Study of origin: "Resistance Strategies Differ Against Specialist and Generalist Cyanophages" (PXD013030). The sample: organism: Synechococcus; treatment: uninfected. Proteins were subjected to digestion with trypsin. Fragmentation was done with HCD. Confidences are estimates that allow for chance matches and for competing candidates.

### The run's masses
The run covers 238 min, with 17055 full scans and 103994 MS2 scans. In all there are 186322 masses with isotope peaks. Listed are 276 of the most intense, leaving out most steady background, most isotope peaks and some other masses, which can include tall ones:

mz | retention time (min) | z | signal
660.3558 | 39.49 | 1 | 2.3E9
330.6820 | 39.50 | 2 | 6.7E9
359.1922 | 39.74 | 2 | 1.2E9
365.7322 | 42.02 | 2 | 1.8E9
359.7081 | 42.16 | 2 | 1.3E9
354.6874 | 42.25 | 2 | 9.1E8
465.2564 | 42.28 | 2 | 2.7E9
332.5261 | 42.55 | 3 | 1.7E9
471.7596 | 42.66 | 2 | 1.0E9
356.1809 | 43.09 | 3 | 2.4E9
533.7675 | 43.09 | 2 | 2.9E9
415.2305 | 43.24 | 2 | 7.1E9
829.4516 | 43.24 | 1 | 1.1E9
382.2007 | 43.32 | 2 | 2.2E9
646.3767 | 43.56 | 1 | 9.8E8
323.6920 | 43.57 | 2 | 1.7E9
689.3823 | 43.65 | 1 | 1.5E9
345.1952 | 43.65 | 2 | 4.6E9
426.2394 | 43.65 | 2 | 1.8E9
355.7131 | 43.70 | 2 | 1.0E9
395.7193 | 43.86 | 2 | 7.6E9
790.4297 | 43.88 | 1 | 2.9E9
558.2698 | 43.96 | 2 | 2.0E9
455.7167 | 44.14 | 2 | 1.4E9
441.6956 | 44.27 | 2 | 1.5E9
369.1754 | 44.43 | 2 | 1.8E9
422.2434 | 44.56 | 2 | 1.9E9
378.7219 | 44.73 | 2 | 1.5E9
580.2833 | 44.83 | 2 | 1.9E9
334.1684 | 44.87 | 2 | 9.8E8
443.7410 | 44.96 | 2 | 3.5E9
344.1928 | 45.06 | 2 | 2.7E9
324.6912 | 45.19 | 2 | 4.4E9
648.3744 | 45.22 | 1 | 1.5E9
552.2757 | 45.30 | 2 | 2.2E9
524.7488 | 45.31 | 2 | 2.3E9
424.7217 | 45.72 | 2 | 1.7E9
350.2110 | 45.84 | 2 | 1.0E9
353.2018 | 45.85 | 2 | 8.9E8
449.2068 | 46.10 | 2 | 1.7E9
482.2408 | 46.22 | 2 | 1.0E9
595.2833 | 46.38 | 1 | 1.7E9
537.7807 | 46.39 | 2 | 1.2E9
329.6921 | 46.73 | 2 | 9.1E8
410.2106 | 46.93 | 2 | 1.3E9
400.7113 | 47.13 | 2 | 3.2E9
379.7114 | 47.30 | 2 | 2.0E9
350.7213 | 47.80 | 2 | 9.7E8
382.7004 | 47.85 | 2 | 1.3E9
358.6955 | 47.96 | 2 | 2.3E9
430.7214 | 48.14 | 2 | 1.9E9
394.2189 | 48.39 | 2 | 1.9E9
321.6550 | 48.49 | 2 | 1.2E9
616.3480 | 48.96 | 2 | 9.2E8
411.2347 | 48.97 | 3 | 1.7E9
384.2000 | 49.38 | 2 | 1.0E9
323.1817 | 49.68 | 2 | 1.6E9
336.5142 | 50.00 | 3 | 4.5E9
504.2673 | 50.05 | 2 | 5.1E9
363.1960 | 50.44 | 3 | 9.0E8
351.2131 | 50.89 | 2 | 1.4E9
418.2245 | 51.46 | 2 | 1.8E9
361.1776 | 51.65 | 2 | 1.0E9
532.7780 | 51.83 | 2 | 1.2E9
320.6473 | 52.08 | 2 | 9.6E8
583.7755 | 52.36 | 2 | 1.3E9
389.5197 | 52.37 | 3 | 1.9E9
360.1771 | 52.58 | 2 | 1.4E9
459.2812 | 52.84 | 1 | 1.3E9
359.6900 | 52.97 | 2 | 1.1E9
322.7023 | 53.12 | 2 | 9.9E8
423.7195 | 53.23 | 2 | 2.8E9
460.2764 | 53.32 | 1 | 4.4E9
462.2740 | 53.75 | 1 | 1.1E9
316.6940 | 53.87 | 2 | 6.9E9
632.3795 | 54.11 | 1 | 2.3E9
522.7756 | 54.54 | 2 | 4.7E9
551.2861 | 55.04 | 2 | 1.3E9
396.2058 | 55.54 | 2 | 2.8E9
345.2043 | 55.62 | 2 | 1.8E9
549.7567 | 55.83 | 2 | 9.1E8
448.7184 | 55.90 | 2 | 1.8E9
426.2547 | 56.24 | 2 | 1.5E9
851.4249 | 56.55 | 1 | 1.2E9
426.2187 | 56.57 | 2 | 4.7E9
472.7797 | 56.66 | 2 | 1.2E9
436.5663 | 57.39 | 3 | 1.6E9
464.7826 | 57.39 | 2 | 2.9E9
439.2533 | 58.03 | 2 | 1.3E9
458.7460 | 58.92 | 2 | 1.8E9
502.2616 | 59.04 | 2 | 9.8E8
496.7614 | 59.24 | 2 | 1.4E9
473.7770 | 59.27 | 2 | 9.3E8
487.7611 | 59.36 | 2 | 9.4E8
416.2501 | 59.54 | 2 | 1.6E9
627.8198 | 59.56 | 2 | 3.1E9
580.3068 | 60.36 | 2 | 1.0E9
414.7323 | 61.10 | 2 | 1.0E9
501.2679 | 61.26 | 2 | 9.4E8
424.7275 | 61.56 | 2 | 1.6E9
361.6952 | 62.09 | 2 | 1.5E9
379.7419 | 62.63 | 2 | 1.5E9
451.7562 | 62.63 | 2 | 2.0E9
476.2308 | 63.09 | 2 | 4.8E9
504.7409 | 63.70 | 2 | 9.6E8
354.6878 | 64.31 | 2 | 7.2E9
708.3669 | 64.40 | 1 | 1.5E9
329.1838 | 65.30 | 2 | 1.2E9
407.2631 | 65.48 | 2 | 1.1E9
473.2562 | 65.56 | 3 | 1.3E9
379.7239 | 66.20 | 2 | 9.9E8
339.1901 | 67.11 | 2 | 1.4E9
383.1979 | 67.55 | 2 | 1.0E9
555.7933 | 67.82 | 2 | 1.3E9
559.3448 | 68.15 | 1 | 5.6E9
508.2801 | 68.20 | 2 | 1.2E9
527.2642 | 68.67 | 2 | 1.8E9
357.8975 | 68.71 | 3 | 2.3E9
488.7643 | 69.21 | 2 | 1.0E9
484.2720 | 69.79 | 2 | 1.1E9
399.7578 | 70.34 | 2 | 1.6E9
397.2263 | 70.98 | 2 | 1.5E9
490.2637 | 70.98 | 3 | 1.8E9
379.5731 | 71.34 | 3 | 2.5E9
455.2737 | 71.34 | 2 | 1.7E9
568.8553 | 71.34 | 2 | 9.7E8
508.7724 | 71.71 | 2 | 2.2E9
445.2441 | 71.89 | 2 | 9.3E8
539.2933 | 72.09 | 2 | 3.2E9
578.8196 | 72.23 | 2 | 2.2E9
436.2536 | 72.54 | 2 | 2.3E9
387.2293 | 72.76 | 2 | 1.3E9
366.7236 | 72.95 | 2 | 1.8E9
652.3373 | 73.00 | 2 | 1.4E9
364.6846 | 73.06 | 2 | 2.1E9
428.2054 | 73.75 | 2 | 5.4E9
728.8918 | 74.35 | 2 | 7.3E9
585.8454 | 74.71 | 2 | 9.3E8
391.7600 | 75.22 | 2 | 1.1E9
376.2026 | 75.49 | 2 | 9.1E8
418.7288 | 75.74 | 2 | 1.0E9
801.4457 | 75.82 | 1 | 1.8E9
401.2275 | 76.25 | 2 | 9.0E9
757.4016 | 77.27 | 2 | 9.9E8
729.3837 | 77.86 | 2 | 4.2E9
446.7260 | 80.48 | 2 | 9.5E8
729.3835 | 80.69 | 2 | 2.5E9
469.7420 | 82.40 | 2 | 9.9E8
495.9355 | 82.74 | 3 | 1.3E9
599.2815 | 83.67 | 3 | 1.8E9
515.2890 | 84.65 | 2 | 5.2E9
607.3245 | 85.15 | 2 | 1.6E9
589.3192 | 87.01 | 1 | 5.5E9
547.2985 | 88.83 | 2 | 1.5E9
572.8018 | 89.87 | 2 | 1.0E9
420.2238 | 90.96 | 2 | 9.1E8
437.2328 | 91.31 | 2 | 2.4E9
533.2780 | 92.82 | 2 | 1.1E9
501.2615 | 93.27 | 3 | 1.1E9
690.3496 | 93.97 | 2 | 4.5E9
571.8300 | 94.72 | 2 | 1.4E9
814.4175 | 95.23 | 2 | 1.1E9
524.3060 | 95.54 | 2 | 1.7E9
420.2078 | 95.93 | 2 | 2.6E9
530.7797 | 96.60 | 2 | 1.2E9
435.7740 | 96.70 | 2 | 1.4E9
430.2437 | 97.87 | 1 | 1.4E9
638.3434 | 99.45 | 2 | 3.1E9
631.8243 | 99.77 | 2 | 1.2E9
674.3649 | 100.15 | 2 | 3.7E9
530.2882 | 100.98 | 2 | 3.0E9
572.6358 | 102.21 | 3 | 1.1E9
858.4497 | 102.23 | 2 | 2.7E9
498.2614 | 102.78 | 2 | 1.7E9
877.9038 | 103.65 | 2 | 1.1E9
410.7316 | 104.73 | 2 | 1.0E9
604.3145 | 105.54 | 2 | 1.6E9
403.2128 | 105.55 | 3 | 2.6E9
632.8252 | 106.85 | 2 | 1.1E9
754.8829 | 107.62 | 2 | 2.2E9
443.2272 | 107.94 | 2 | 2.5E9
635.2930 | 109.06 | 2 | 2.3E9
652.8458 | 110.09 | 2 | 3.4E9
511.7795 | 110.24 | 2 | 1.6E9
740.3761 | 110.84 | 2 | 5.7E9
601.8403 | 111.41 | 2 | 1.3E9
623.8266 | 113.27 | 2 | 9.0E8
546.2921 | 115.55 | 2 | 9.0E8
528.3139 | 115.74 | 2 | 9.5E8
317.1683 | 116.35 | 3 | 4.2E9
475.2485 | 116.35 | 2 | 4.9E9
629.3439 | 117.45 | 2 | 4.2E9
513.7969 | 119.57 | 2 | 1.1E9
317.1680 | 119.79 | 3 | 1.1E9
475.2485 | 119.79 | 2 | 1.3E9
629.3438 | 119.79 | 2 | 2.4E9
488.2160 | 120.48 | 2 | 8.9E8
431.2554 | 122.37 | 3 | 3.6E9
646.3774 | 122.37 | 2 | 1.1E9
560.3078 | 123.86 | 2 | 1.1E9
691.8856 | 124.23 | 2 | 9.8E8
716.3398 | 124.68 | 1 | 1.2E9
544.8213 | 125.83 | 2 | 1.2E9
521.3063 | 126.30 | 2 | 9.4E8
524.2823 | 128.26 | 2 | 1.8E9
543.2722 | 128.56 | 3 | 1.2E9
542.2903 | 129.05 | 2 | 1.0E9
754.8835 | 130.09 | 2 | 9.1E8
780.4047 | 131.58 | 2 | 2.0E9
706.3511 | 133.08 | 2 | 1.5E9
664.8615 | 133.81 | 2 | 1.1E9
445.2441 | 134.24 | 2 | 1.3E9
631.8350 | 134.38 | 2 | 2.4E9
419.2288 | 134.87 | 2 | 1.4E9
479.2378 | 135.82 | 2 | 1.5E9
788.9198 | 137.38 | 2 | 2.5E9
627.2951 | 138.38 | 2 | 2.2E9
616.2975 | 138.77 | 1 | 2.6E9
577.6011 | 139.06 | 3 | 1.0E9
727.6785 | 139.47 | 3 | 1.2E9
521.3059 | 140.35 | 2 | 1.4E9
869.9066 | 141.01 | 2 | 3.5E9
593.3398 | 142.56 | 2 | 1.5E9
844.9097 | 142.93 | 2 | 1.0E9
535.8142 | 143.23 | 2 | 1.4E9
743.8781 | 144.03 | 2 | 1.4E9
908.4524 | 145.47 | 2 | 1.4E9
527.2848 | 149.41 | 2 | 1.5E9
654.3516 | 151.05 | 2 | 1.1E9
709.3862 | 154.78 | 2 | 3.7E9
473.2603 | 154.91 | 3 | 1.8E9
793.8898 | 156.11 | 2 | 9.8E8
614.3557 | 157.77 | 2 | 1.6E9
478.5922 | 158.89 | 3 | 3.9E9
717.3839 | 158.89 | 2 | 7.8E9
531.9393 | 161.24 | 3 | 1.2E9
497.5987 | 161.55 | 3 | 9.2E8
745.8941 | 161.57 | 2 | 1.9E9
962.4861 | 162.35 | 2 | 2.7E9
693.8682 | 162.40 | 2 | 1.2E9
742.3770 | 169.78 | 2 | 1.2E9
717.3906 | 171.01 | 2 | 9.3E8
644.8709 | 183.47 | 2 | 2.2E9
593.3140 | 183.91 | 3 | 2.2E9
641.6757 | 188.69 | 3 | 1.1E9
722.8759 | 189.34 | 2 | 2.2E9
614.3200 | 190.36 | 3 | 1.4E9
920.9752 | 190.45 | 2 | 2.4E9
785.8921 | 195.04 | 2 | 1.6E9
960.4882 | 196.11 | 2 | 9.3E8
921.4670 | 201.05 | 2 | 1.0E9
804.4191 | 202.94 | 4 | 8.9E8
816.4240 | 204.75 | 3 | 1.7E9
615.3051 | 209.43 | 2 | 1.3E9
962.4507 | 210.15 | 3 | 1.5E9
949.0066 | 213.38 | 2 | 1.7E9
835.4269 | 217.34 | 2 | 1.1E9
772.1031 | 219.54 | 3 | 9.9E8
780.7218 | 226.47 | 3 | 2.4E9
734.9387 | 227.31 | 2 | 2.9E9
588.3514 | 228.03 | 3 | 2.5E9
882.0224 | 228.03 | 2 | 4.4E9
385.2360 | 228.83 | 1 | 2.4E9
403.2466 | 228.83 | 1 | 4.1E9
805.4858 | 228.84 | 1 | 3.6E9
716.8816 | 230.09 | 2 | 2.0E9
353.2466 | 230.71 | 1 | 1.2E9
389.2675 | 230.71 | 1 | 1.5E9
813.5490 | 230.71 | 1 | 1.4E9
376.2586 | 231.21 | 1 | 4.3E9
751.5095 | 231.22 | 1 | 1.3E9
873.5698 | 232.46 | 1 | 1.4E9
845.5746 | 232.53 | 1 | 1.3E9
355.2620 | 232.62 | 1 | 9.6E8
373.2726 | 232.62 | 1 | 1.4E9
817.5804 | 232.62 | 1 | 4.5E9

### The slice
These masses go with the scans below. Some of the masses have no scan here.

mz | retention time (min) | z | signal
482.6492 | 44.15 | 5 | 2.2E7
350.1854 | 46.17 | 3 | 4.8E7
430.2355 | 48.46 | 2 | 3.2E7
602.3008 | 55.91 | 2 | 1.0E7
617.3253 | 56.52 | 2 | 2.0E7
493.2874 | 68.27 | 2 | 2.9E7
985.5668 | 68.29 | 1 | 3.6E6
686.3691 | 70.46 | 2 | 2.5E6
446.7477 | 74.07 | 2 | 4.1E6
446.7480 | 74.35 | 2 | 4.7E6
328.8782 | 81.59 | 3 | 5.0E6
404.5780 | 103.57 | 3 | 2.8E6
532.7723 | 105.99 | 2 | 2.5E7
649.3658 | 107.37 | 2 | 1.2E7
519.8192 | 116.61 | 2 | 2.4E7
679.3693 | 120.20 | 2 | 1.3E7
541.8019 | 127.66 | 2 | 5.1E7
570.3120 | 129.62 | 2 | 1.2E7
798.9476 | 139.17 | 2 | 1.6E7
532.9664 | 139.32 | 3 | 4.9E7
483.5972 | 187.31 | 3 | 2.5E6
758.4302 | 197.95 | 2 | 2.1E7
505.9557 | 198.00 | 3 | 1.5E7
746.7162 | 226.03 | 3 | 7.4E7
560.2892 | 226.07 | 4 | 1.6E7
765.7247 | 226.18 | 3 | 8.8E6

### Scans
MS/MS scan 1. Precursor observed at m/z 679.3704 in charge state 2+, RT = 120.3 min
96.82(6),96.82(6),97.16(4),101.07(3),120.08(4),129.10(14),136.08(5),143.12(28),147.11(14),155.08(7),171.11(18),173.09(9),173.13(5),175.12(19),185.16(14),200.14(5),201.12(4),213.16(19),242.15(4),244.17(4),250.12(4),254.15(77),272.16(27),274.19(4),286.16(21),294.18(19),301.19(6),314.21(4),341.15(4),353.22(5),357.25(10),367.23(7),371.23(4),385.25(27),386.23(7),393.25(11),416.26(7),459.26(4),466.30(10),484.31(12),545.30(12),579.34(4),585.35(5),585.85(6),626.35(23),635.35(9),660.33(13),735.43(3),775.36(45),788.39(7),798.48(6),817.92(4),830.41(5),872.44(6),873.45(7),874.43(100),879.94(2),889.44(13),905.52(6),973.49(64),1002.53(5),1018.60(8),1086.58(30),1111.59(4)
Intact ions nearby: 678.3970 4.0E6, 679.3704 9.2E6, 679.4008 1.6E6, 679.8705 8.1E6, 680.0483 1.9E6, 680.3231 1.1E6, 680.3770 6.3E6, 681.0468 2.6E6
Sequence: ATVLVVDDEAAVR
Match probability: 99%
Annotated peaks:
int. AV-CO	143.12
b2-H2O	155.08
int. AV	171.11
b2	173.09
int. TV-CO	173.13
y1	175.12
int. VL-CO	185.16
int. TV	201.12
int. VL	213.16
int. AAV	242.15
a3	244.17
b3-H2O	254.15
b3	272.16
y2	274.19
int. TVL	314.21
a4	357.25
b4-H2O	367.23
b4	385.25
y4	416.26
b5-H2O	466.30
b5	484.31
y5	545.30
y6	660.33
y7	775.36
y8	874.43
y9	973.49
y10	1086.58

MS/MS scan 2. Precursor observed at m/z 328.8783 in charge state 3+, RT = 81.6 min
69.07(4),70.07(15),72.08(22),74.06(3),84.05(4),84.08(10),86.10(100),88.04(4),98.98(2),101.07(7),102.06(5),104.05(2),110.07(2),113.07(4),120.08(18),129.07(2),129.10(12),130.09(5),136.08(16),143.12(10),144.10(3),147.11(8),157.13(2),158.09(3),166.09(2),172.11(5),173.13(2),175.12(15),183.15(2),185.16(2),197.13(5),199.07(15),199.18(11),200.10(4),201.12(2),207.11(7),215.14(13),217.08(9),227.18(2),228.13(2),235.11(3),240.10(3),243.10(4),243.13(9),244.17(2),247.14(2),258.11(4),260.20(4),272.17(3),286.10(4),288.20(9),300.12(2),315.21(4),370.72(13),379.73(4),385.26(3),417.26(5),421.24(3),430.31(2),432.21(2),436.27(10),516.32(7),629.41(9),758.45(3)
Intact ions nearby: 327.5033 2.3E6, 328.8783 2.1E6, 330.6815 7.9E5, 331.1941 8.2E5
Sequence: ILELVNRK
Match probability: 99%
Annotated peaks:
immonium V	72.08
y1²⁺	74.06
immonium E-H2O	84.05
immonium K-NH3	84.08
immonium L/I	86.10
immonium E	102.06
y1-H2O	129.10
y1-NH3	130.09
y1	147.11
a2	199.18
int. LE-CO	215.14
b2	227.18
int. LE	243.13
y5²⁺	315.21
y6-H2O²⁺	370.72
y6²⁺	379.73
y3	417.26
y7²⁺	436.27
y4	516.32
y5	629.41
y6	758.45

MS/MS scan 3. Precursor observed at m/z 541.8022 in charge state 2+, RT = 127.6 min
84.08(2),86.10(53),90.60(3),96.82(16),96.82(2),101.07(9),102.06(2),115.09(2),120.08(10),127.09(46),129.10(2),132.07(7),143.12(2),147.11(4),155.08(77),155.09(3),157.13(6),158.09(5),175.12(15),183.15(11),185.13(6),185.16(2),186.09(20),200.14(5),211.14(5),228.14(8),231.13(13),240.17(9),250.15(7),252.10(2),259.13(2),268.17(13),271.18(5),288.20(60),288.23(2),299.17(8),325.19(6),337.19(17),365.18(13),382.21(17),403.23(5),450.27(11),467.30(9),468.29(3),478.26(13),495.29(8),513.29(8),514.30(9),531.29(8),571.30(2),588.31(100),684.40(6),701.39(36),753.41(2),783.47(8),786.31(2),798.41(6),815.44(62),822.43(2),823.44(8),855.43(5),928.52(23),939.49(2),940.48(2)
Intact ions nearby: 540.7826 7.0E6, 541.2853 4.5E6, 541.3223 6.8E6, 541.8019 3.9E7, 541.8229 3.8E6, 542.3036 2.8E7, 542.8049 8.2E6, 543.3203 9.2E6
Sequence: GPLNIGQDLR
Match probability: 99%
Annotated peaks:
immonium L/I	86.10
immonium Q	101.07
a2	127.09
b2	155.08
y1-NH3	158.09
y1	175.12
int. PL-CO	183.15
int. GQ	186.09
int. LN-CO	200.14
int. PL	211.14
int. LN	228.14
a3	240.17
b3-H2O	250.15
b3	268.17
y2-NH3	271.18
y2	288.20
int. IGQ	299.17
int. PLN	325.19
b4-NH3	365.18
b4	382.21
y3	403.23
a5	467.30
b5-NH3	478.26
b5	495.29
y9²⁺	513.29
y4	531.29
y5	588.31
y6	701.39
y7-NH3	798.41
y7	815.44
y8	928.52

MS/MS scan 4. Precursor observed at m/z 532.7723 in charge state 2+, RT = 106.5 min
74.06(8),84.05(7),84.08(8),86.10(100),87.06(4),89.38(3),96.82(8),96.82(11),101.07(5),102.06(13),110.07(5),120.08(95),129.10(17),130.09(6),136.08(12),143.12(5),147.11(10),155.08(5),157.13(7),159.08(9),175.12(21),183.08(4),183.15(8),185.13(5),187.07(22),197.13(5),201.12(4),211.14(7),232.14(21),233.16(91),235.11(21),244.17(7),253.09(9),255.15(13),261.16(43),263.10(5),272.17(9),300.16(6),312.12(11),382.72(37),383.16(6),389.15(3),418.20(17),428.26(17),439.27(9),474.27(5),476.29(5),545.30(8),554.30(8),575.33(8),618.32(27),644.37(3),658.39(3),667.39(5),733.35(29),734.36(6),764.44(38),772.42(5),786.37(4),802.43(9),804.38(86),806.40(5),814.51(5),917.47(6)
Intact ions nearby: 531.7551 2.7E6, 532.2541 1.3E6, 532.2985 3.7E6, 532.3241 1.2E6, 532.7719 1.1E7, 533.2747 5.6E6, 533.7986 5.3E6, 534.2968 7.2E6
Sequence: FLADSIADGR
Match probability: 99%
Annotated peaks:
immonium L/I	86.10
immonium F	120.08
int. LA-CO	157.13
int. AD-CO	159.08
y1	175.12
int. LA	185.13
int. AD	187.07
int. SI	201.12
y2	232.14
a2	233.16
b2	261.16
int. LAD	300.16
y4	418.20
y6	618.32
y7	733.35
y8-H2O	786.37
y8	804.38
y9	917.47

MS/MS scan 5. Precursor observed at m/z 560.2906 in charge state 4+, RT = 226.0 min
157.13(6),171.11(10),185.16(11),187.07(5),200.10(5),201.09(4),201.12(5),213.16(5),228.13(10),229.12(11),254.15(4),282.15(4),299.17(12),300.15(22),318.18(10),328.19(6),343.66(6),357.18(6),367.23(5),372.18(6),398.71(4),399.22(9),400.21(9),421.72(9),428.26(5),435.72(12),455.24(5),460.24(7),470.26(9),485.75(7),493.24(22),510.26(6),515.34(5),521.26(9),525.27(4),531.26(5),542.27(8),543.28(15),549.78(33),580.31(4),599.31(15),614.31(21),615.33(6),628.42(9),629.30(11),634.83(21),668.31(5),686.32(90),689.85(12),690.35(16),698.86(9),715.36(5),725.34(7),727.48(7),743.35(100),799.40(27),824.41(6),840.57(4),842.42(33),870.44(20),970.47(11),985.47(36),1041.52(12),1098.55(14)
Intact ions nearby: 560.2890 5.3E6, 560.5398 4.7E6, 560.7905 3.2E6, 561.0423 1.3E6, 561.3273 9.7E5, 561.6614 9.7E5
Sequence: KADIDAEVQAVIDAIGSSHGGGK
Match probability: 99%
Annotated peaks:
int. AV	171.11
int. VI-CO	185.16
int. AD	187.07
int. QA	200.10
int. AE	201.09
int. DI-CO	201.12
int. VI	213.16
int. VQ	228.13
int. DI	229.12
int. VQA	299.17
int. ADI	300.15
y4	318.18
int. VID	328.19
y8²⁺	343.66
int. EVQ	357.18
b7²⁺	372.18
int. AVID	399.22
y9²⁺	400.21
b8²⁺	421.72
y10²⁺	435.72
y5	455.24
b9²⁺	485.75
y11²⁺	493.24
b10²⁺	521.26
b5-H2O	525.27
y6	542.27
b5	543.28
y12²⁺	549.78
y13²⁺	599.31
b6	614.31
y7	629.30
y14²⁺	634.83
y8-H2O	668.31
y8	686.32
y15-H2O²⁺	689.85
y15-NH3²⁺	690.35
y15²⁺	698.86
a7	715.36
b7-H2O	725.34
b7	743.35
y9	799.40
b8-H2O	824.41
b8	842.42
y10	870.44
b9	970.47
y11	985.47
b10	1041.52
y12	1098.55

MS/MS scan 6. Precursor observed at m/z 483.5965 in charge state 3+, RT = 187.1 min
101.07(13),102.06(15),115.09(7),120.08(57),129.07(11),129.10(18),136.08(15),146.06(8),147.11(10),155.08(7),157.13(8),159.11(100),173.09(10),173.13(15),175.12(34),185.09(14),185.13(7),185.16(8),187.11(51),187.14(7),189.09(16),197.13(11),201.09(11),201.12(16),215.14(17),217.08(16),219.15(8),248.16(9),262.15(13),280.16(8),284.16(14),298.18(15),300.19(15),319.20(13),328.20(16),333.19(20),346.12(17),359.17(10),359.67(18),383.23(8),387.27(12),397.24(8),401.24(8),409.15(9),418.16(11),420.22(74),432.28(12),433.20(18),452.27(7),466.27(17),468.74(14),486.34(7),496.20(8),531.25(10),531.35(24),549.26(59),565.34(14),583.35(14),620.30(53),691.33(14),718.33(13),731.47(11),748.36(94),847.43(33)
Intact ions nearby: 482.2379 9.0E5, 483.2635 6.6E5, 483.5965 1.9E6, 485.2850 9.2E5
Sequence: SEEIAWSIVIATK picked at isotope +2
Match probability: 90%
Annotated peaks:
immonium E	102.06
y1-H2O	129.10
y1	147.11
a2	189.09
b2	217.08
y2	248.16
y3	319.20
b3	346.12
y4	432.28
y5	531.35
y7	731.47

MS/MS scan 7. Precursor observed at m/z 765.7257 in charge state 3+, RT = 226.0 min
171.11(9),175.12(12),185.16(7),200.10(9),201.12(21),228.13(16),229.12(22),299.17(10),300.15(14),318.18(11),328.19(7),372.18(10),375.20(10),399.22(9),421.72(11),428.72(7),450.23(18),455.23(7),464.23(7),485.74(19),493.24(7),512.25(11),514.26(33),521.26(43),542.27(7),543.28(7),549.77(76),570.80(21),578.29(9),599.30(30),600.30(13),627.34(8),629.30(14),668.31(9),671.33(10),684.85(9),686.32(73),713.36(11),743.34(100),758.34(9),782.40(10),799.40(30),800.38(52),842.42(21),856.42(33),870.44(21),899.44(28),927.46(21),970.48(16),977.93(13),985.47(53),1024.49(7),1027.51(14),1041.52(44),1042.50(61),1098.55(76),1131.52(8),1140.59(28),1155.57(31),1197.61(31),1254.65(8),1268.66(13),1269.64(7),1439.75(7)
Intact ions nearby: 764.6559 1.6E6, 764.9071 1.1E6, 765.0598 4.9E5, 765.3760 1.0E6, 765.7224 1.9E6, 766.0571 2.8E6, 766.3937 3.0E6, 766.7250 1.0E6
Sequence: not identified

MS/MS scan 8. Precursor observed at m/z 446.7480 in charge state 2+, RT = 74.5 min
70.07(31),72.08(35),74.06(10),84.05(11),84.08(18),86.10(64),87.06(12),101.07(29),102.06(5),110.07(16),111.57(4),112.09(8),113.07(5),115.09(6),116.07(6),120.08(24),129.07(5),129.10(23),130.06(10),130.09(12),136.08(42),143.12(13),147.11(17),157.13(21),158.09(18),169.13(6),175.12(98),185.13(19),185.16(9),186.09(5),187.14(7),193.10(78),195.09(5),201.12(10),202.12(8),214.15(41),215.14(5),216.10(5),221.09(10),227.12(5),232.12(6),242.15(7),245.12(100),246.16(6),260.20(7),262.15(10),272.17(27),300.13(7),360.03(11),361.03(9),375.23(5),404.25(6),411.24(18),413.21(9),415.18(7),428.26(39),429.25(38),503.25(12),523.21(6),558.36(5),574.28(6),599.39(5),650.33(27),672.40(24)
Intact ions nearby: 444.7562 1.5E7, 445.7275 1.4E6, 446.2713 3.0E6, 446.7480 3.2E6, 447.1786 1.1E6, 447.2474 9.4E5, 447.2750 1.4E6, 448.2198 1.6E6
Sequence: GYNANIIK
Match probability: 50%
Annotated peaks:
immonium K-NH3	84.08
immonium L/I	86.10
immonium N	87.06
y1-H2O	129.10
y1-NH3	130.09
immonium Y	136.08
y1	147.11
a2	193.10
b2	221.09
y2	260.20
int. NAN	300.13
int. NANI	413.21
y5	558.36
y6	672.40

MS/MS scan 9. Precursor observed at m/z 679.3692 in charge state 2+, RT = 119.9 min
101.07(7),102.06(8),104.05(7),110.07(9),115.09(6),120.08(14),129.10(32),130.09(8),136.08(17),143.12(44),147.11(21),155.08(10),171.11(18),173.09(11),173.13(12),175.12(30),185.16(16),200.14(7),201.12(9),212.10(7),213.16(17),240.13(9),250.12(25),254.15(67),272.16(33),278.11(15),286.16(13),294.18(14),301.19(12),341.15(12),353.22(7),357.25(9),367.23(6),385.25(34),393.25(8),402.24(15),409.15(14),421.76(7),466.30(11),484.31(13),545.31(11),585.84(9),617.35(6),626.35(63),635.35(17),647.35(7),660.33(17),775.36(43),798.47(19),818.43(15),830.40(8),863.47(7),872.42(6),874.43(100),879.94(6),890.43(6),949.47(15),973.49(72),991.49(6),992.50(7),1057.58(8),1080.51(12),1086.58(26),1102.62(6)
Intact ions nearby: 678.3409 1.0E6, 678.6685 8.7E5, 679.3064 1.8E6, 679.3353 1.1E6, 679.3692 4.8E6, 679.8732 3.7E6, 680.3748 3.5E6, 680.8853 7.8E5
Same precursor as scan 1 and at about the same time. Recurring here: scan 1's b5, y1, y5, y6, y7, y8, y9 and y10.
Sequence: ATVLVVDDEAAVR
Match probability: 99%
Annotated peaks:
immonium E	102.06
int. AV-CO	143.12
b2-H2O	155.08
int. AV	171.11
b2	173.09
int. TV-CO	173.13
y1	175.12
int. VL-CO	185.16
int. TV	201.12
int. VL	213.16
b3-H2O	254.15
b3	272.16
a4	357.25
b4-H2O	367.23
b4	385.25
b5-H2O	466.30
b5	484.31
y5	545.31
y6	660.33
y7	775.36
y8	874.43
y9	973.49
y10	1086.58

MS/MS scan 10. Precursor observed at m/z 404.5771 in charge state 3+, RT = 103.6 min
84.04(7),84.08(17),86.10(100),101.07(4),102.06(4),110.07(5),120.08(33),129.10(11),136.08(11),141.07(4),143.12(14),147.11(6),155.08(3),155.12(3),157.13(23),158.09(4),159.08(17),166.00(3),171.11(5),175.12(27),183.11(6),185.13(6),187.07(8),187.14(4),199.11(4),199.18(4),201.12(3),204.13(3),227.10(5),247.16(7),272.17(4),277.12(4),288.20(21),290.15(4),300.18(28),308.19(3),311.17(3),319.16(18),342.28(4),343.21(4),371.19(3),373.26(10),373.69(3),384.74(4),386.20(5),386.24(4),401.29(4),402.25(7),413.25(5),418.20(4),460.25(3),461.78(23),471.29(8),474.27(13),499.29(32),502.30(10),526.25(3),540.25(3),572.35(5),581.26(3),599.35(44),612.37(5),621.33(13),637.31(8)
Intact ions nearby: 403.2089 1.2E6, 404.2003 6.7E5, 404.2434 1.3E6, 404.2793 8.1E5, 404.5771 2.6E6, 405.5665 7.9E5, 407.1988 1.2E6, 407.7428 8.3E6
Sequence: KAGEIIPEVVR picked at isotope +1
Match probability: 99%
Annotated peaks:
immonium E-H2O	84.04
immonium K-NH3	84.08
immonium L/I	86.10
immonium E	102.06
b3-H2O²⁺	120.08
y1-NH3	158.09
int. GE-CO	159.08
y1	175.12
b2-NH3	183.11
int. GE	187.07
int. PE-CO	199.11
int. PE	227.10
y5²⁺	300.18
int. AGEI	371.19
y3	373.26
a5	471.29
b5	499.29
y4	502.30
y5	599.35
b6	612.37

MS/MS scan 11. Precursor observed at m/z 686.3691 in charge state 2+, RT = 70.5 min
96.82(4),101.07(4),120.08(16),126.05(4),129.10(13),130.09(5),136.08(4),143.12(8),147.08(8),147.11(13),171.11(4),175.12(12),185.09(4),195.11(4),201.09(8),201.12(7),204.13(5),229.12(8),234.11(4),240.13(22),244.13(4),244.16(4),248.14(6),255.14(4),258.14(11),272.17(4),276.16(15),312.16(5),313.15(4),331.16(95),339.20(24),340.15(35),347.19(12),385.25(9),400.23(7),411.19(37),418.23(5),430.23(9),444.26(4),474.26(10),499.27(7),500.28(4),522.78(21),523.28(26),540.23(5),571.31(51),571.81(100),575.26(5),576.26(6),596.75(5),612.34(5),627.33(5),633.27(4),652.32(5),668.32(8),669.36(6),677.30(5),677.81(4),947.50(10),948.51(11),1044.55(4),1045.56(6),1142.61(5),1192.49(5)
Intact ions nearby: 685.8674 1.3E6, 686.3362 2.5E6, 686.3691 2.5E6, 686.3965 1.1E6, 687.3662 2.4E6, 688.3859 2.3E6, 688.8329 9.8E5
Sequence: no confident match

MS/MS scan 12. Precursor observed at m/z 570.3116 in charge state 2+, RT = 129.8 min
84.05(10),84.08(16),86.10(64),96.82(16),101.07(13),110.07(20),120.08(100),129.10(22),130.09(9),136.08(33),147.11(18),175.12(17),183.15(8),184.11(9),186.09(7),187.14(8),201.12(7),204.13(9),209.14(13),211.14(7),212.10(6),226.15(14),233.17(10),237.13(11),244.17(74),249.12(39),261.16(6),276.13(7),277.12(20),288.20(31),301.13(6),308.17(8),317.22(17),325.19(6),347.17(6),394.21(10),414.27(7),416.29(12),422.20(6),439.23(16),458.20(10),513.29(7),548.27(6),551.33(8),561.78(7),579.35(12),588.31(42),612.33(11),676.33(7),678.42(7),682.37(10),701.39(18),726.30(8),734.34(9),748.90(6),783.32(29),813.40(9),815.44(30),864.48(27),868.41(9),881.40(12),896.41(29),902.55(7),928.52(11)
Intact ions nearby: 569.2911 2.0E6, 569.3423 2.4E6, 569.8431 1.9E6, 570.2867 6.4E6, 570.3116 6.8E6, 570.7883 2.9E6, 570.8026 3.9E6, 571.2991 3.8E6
Relative to scan 3, the neutral mass is about 57.02 Da heavier. The peaks in common include scan 3's y1, y2, y5, y6, y7, y8 and y9²⁺. Moved by the same mass: scan 3's b2 to 212.10, b3 to 325.19, b4 to 439.23.
Sequence: [Carbamidomethyl]-GPLNIGQDLR
Match probability: 85%
Annotated peaks:
immonium Q-NH3	84.05
immonium L/I	86.10
immonium Q	101.07
y1	175.12
a2	184.11
b2	212.10
y2	288.20
b3	325.19
b4-NH3	422.20
b4	439.23
y9²⁺	513.29
y5	588.31
y6	701.39
y7	815.44
y8	928.52

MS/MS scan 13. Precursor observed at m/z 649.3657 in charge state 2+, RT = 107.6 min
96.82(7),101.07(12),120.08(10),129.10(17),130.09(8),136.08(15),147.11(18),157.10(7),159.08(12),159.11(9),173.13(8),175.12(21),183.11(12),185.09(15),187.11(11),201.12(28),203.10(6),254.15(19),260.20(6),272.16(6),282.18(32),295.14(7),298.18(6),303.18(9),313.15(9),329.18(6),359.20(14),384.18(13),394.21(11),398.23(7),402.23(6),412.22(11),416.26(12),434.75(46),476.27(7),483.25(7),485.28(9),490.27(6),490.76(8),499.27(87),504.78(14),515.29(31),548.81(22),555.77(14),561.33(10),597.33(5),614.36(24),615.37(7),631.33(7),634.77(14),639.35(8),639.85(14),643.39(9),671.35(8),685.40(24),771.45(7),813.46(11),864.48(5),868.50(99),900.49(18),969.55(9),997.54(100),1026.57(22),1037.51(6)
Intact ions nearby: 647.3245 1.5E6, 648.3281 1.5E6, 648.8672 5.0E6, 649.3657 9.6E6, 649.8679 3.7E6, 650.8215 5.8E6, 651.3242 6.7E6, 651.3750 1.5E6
Sequence: ASLGTPQQVLQR
Match probability: 99%
Annotated peaks:
immonium Q	101.07
b2	159.08
y1	175.12
b3-H2O	254.15
b3	272.16
y2	303.18
b4	329.18
b5-H2O	412.22
y3	416.26
y7²⁺	434.75
y8-H2O²⁺	476.27
y8²⁺	485.28
y9-H2O²⁺	504.78
y10-H2O²⁺	561.33
y5	643.39
y6	771.45
y7	868.50
y8	969.55
y9	1026.57

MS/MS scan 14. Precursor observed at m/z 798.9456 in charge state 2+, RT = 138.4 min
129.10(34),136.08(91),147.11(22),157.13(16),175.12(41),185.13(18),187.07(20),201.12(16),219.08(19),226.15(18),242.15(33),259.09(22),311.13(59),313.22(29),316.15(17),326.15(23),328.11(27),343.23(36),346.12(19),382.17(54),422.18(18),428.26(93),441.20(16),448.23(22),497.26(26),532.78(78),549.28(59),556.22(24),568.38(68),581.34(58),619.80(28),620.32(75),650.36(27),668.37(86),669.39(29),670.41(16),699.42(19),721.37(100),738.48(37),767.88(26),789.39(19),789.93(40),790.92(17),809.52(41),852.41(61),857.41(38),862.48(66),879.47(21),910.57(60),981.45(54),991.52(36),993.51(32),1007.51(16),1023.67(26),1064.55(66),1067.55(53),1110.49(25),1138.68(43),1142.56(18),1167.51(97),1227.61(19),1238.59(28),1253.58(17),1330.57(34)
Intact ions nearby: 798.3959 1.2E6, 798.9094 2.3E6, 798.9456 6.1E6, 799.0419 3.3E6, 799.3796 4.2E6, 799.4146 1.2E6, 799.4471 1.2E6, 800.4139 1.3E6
Sequence: EESIDLTAGIPKPVK
Match probability: 99%
Annotated peaks:
y1-H2O	129.10
y1	147.11
b2	259.09
b3-H2O	328.11
y3	343.23
b3	346.12
b4-H2O	441.20
b5-H2O	556.22
y5	568.38
y7	738.48
parent-H2O²⁺	789.93
y8	809.52
y9	910.57
y11	1138.68

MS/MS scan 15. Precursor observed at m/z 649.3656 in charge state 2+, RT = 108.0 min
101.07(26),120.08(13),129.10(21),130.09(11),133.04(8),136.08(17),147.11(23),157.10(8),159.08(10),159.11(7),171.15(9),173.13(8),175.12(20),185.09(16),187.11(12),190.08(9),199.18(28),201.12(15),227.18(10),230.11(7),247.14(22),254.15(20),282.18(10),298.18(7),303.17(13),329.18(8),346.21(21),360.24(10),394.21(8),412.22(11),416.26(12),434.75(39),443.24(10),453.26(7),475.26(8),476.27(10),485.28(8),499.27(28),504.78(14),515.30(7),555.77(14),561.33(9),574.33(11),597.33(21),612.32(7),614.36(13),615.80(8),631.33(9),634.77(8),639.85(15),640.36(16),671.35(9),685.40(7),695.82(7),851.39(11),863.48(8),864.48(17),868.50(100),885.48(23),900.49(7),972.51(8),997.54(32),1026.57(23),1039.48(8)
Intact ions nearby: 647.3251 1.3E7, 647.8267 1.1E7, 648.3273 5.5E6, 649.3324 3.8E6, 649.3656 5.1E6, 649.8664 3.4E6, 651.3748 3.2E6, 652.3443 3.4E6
Same precursor as scan 13 and at about the same time. The peaks in common include scan 13's b2, b4, y1, y3, y7, y7²⁺, y8²⁺ and y9.
Sequence: ASLGTPQQVLQR
Match probability: 99%
Annotated peaks:
immonium Q	101.07
b2	159.08
y1	175.12
b3-H2O	254.15
b4	329.18
b5-H2O	412.22
y3	416.26
y7²⁺	434.75
y8-H2O²⁺	476.27
y8²⁺	485.28
y9-H2O²⁺	504.78
y10-H2O²⁺	561.33
parent-H2O²⁺	640.36
y7	868.50
y9	1026.57

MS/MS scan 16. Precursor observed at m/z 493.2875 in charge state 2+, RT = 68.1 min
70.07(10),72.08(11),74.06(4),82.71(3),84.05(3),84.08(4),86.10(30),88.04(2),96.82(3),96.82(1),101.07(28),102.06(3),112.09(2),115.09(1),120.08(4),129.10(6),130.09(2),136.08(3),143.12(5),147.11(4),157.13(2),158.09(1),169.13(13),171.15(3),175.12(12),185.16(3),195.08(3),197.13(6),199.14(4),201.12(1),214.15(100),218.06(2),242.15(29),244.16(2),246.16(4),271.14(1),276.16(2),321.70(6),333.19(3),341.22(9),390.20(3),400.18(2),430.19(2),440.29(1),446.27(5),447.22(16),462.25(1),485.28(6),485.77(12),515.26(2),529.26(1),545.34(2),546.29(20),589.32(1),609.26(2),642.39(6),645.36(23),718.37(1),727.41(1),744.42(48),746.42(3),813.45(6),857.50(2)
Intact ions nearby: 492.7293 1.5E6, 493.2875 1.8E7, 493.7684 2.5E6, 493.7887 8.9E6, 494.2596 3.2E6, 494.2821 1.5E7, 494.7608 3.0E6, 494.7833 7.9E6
Sequence: [Carbamidomethyl]-AIVVVGNEK
Match probability: 85%
Annotated peaks:
immonium V	72.08
immonium E-H2O	84.05
immonium K-NH3	84.08
immonium L/I	86.10
a1	101.07
immonium E	102.06
y1-H2O	129.10
y1-NH3	130.09
y1	147.11
int. VV-CO	171.15
int. VV	199.14
a2	214.15
b2	242.15
int. VGN	271.14
y2	276.16
b3	341.22
y3	390.20
int. VGNE	400.18
y4-NH3	430.19
b4	440.29
y4	447.22
y5-NH3	529.26
y5	546.29
y6	645.36
y7	744.42
y8	857.50

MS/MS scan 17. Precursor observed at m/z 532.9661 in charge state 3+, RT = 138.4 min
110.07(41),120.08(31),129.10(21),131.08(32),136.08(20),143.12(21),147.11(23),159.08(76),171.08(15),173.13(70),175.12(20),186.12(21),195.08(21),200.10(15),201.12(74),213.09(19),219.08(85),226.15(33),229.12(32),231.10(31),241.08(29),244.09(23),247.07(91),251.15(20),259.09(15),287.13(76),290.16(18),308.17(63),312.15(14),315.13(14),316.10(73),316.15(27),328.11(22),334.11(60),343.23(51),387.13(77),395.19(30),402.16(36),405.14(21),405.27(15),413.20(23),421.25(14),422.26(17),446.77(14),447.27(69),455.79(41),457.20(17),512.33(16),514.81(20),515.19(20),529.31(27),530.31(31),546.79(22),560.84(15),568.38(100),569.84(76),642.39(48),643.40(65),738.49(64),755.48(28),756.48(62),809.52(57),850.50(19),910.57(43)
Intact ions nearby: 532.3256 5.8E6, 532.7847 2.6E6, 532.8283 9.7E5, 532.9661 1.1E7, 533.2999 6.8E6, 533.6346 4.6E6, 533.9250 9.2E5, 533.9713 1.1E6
Same neutral mass as scan 14, in a different charge state and at about the same time. The peaks in common include that scan's b2, y1, y3, y5, y7, y8 and y9.
Sequence: EESIDLTAGIPKPVK
Match probability: 99%
Annotated peaks:
y1-H2O	129.10
y1	147.11
a2	231.10
b2-H2O	241.08
b2	259.09
int. SID	316.15
b3-H2O	328.11
y3	343.23
y8²⁺	405.27
y9-NH3²⁺	447.27
y9²⁺	455.79
y10²⁺	512.33
y11-H2O²⁺	560.84
y5	568.38
y11²⁺	569.84
y7	738.49
y8	809.52
y9	910.57
Likely also present: GLHLLSGLPR, charge 2, m/z 531.82; its peaks: y1 175.12, b3 308.17, b4 421.25, y5 529.31, y6 642.39, y7 755.48

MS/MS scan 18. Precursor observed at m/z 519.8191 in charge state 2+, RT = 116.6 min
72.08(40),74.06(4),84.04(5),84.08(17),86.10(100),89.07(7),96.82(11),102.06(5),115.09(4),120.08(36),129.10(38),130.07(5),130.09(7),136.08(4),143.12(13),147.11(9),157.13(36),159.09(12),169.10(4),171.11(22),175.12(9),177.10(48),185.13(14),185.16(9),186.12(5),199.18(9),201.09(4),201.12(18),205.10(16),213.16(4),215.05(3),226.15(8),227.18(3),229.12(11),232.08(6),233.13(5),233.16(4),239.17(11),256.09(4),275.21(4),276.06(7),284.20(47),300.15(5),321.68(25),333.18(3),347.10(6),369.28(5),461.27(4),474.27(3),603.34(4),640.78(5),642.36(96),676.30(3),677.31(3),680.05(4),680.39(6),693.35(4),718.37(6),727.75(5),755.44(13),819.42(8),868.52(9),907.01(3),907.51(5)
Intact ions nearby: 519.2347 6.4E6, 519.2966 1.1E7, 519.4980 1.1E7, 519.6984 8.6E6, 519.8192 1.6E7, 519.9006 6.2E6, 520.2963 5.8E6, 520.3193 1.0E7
Sequence: VAIIPAAVER
Match probability: 98%
Annotated peaks:
immonium V	72.08
immonium E-H2O	84.04
immonium L/I	86.10
immonium E	102.06
a2	143.12
int. AI-CO	157.13
int. PA	169.10
b2	171.11
y1	175.12
int. AI	185.13
int. II-CO	199.18
int. VE-CO	201.12
int. II	227.18
int. VE	229.12
b3	284.20
int. AVE	300.15
y6²⁺	321.68
y4	474.27
y6	642.36
y7	755.44
y8	868.52

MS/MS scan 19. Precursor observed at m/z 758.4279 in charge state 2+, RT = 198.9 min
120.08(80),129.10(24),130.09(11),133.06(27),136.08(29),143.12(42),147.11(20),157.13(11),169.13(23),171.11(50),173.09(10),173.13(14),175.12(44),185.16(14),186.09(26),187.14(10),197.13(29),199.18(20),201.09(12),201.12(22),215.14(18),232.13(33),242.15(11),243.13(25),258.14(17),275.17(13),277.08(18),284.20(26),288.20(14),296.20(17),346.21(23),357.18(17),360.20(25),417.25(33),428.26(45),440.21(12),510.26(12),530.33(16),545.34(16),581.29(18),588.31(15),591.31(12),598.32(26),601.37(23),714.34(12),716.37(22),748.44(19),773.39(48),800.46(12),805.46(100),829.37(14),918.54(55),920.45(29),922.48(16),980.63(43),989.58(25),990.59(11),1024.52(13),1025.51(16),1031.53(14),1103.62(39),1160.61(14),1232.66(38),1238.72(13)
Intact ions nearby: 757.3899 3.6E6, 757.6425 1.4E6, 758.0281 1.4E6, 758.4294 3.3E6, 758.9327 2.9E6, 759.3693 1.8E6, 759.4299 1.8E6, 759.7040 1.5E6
Sequence: AVIENALGFALAAQK
Match probability: 99%
Annotated peaks:
immonium F	120.08
y1-H2O	129.10
y1-NH3	130.09
a2	143.12
y1	147.11
b2	171.11
int. NA	186.09
int. IE-CO	215.14
int. ALG	242.15
int. IE	243.13
y2-NH3	258.14
y2	275.17
b3	284.20
y3	346.21
int. IEN	357.18
y4	417.25
b5-NH3	510.26
y5	530.33
b6-NH3	581.29
b6	598.32
y6	601.37
y7	748.44
y8	805.46
y9	918.54
y10	989.58
y11	1103.62
y12	1232.66

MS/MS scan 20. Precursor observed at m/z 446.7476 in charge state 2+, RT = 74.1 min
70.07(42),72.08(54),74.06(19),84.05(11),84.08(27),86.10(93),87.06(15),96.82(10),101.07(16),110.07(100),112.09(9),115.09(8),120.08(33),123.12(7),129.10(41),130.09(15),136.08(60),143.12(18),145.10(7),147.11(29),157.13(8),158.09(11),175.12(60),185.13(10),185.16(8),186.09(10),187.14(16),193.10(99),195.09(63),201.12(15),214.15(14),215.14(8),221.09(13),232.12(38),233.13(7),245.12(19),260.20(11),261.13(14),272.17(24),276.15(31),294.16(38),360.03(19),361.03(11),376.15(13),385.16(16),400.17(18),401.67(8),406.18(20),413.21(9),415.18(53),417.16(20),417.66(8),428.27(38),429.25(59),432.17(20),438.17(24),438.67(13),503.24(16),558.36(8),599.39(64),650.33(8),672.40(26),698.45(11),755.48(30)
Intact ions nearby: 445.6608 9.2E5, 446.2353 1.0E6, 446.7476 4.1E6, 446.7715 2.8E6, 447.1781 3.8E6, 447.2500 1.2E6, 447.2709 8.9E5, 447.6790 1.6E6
Sequence: GYNANIIK
Match probability: 70%
Annotated peaks:
immonium K-NH3	84.08
immonium L/I	86.10
immonium N	87.06
y1-H2O	129.10
y1-NH3	130.09
immonium Y	136.08
y1	147.11
a2	193.10
b2	221.09
y2	260.20
b4	406.18
int. NANI	413.21
y5	558.36
y6	672.40

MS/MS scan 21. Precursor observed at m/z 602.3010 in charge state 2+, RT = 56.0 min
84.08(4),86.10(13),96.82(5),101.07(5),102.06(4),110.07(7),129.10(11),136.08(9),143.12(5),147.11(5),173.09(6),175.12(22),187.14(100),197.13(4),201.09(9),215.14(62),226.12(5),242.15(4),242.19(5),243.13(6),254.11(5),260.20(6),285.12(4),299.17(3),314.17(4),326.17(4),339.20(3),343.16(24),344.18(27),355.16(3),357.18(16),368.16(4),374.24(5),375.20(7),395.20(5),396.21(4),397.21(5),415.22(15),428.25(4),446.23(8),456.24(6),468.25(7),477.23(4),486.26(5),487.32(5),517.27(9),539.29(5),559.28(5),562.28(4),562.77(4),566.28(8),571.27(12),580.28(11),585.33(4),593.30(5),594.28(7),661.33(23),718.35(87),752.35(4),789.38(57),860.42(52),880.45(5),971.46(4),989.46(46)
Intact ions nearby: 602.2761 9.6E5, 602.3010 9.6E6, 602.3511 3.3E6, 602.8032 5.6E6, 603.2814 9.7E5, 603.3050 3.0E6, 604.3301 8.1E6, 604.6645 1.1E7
Sequence: TLEAAGGSAAAER
Match probability: 99%
Annotated peaks:
immonium L/I	86.10
immonium E	102.06
int. EA-CO	173.09
y1	175.12
a2	187.14
b2-H2O	197.13
int. EA	201.09
b2	215.14
int. LE	243.13
int. LEA	314.17
b3-H2O	326.17
int. AAAE	343.16
b3	344.18
y3	375.20
y9²⁺	395.20
b4-H2O	397.21
b4	415.22
y4	446.23
b5-H2O	468.25
b5	486.26
y5	517.27
parent-H2O²⁺	593.30
y7	661.33
y8	718.35
y9	789.38
y10	860.42
y11-H2O	971.46
y11	989.46

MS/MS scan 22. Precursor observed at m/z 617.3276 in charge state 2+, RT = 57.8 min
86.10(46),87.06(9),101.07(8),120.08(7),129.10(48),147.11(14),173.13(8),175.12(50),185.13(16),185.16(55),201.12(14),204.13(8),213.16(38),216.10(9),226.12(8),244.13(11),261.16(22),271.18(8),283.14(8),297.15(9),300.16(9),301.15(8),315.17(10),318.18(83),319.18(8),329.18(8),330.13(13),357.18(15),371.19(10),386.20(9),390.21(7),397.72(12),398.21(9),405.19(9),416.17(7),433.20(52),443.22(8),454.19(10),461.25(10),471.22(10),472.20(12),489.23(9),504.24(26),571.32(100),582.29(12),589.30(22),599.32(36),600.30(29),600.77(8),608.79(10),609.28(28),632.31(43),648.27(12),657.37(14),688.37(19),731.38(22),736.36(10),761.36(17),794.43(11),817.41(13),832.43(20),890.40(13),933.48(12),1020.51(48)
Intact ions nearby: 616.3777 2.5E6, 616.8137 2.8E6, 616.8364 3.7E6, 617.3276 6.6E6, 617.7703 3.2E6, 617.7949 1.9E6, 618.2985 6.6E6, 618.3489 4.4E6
Sequence: VLSTTVSQQGGR picked at isotope +1
Match probability: 90%
Annotated peaks:
immonium L/I	86.10
immonium Q	101.07
y1	175.12
a2	185.16
b2	213.16
int. VSQ-H2O	297.15
int. VSQ	315.17
int. VSQQ	443.22
y6	632.31
y7	731.38
y8	832.43
y9	933.48
y10	1020.51

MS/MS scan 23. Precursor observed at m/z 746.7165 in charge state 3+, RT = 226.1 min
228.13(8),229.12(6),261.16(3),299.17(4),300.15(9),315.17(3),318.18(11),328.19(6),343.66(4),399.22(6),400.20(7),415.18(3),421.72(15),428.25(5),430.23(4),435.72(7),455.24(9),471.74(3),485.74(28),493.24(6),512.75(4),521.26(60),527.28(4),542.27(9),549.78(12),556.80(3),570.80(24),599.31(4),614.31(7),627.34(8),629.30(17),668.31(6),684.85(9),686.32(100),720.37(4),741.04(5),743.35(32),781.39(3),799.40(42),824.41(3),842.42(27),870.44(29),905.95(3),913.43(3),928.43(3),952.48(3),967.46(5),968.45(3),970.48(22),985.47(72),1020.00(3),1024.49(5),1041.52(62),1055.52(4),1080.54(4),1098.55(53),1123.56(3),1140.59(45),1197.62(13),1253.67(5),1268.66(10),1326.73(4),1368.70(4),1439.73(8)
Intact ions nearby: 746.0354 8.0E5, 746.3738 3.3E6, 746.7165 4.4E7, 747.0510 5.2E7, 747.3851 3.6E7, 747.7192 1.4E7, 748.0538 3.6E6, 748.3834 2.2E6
The same neutral mass as scan 5, in a different charge state and at about the same time. Shared peaks include scan 5's y9²⁺, y10, y10²⁺, y11, y11²⁺, y12, y12²⁺ and y13²⁺.
Sequence: KADIDAEVQAVIDAIGSSHGGGK
Match probability: 99%
Annotated peaks:
int. VQ	228.13
int. DI	229.12
y3	261.16
int. VQA	299.17
int. ADI	300.15
b3	315.17
y4	318.18
int. VID	328.19
y8²⁺	343.66
int. AVID	399.22
y9²⁺	400.20
int. ADID	415.18
b8²⁺	421.72
b4	428.25
y10²⁺	435.72
y5	455.24
b9²⁺	485.74
y11²⁺	493.24
b10-NH3²⁺	512.75
b10²⁺	521.26
y6	542.27
y12²⁺	549.78
b11²⁺	570.80
y13²⁺	599.31
b6	614.31
b12²⁺	627.34
y7	629.30
y8-H2O	668.31
b13²⁺	684.85
y8	686.32
b14²⁺	720.37
parent-NH3³⁺	741.04
b7	743.35
y9-H2O	781.39
y9	799.40
b8-H2O	824.41
b8	842.42
y10	870.44
y19²⁺	905.95
b9-H2O	952.48
y11-H2O	967.46
y11-NH3	968.45
b9	970.48
y11	985.47
y21²⁺	1020.00
b10-NH3	1024.49
b10	1041.52
y22²⁺	1055.52
y12-H2O	1080.54
y12	1098.55
b11-NH3	1123.56
b11	1140.59
y13	1197.62
b12	1253.67
y14	1268.66
b13	1368.70
b14	1439.73

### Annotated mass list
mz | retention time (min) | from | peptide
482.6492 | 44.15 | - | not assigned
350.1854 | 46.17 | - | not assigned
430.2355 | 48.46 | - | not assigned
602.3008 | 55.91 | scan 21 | TLEAAGGSAAAER
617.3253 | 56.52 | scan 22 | VLSTTVSQQGGR picked at isotope +1
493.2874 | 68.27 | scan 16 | [Carbamidomethyl]-AIVVVGNEK
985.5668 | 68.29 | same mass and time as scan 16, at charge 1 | [Carbamidomethyl]-AIVVVGNEK
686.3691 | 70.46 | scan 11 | not assigned
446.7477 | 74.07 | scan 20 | GYNANIIK (uncertain)
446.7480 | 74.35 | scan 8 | GYNANIIK (uncertain)
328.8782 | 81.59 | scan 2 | ILELVNRK
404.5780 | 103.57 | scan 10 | KAGEIIPEVVR picked at isotope +1
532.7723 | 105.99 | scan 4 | FLADSIADGR
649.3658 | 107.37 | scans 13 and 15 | ASLGTPQQVLQR
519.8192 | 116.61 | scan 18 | VAIIPAAVER
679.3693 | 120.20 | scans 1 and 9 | ATVLVVDDEAAVR
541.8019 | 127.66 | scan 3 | GPLNIGQDLR
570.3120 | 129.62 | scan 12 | [Carbamidomethyl]-GPLNIGQDLR
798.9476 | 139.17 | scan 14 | EESIDLTAGIPKPVK
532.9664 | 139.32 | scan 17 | EESIDLTAGIPKPVK
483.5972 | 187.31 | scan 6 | SEEIAWSIVIATK picked at isotope +2
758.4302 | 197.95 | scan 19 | AVIENALGFALAAQK
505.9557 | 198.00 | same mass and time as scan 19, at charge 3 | AVIENALGFALAAQK
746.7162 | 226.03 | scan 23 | KADIDAEVQAVIDAIGSSHGGGK
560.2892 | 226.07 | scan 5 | KADIDAEVQAVIDAIGSSHGGGK
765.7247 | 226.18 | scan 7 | not assigned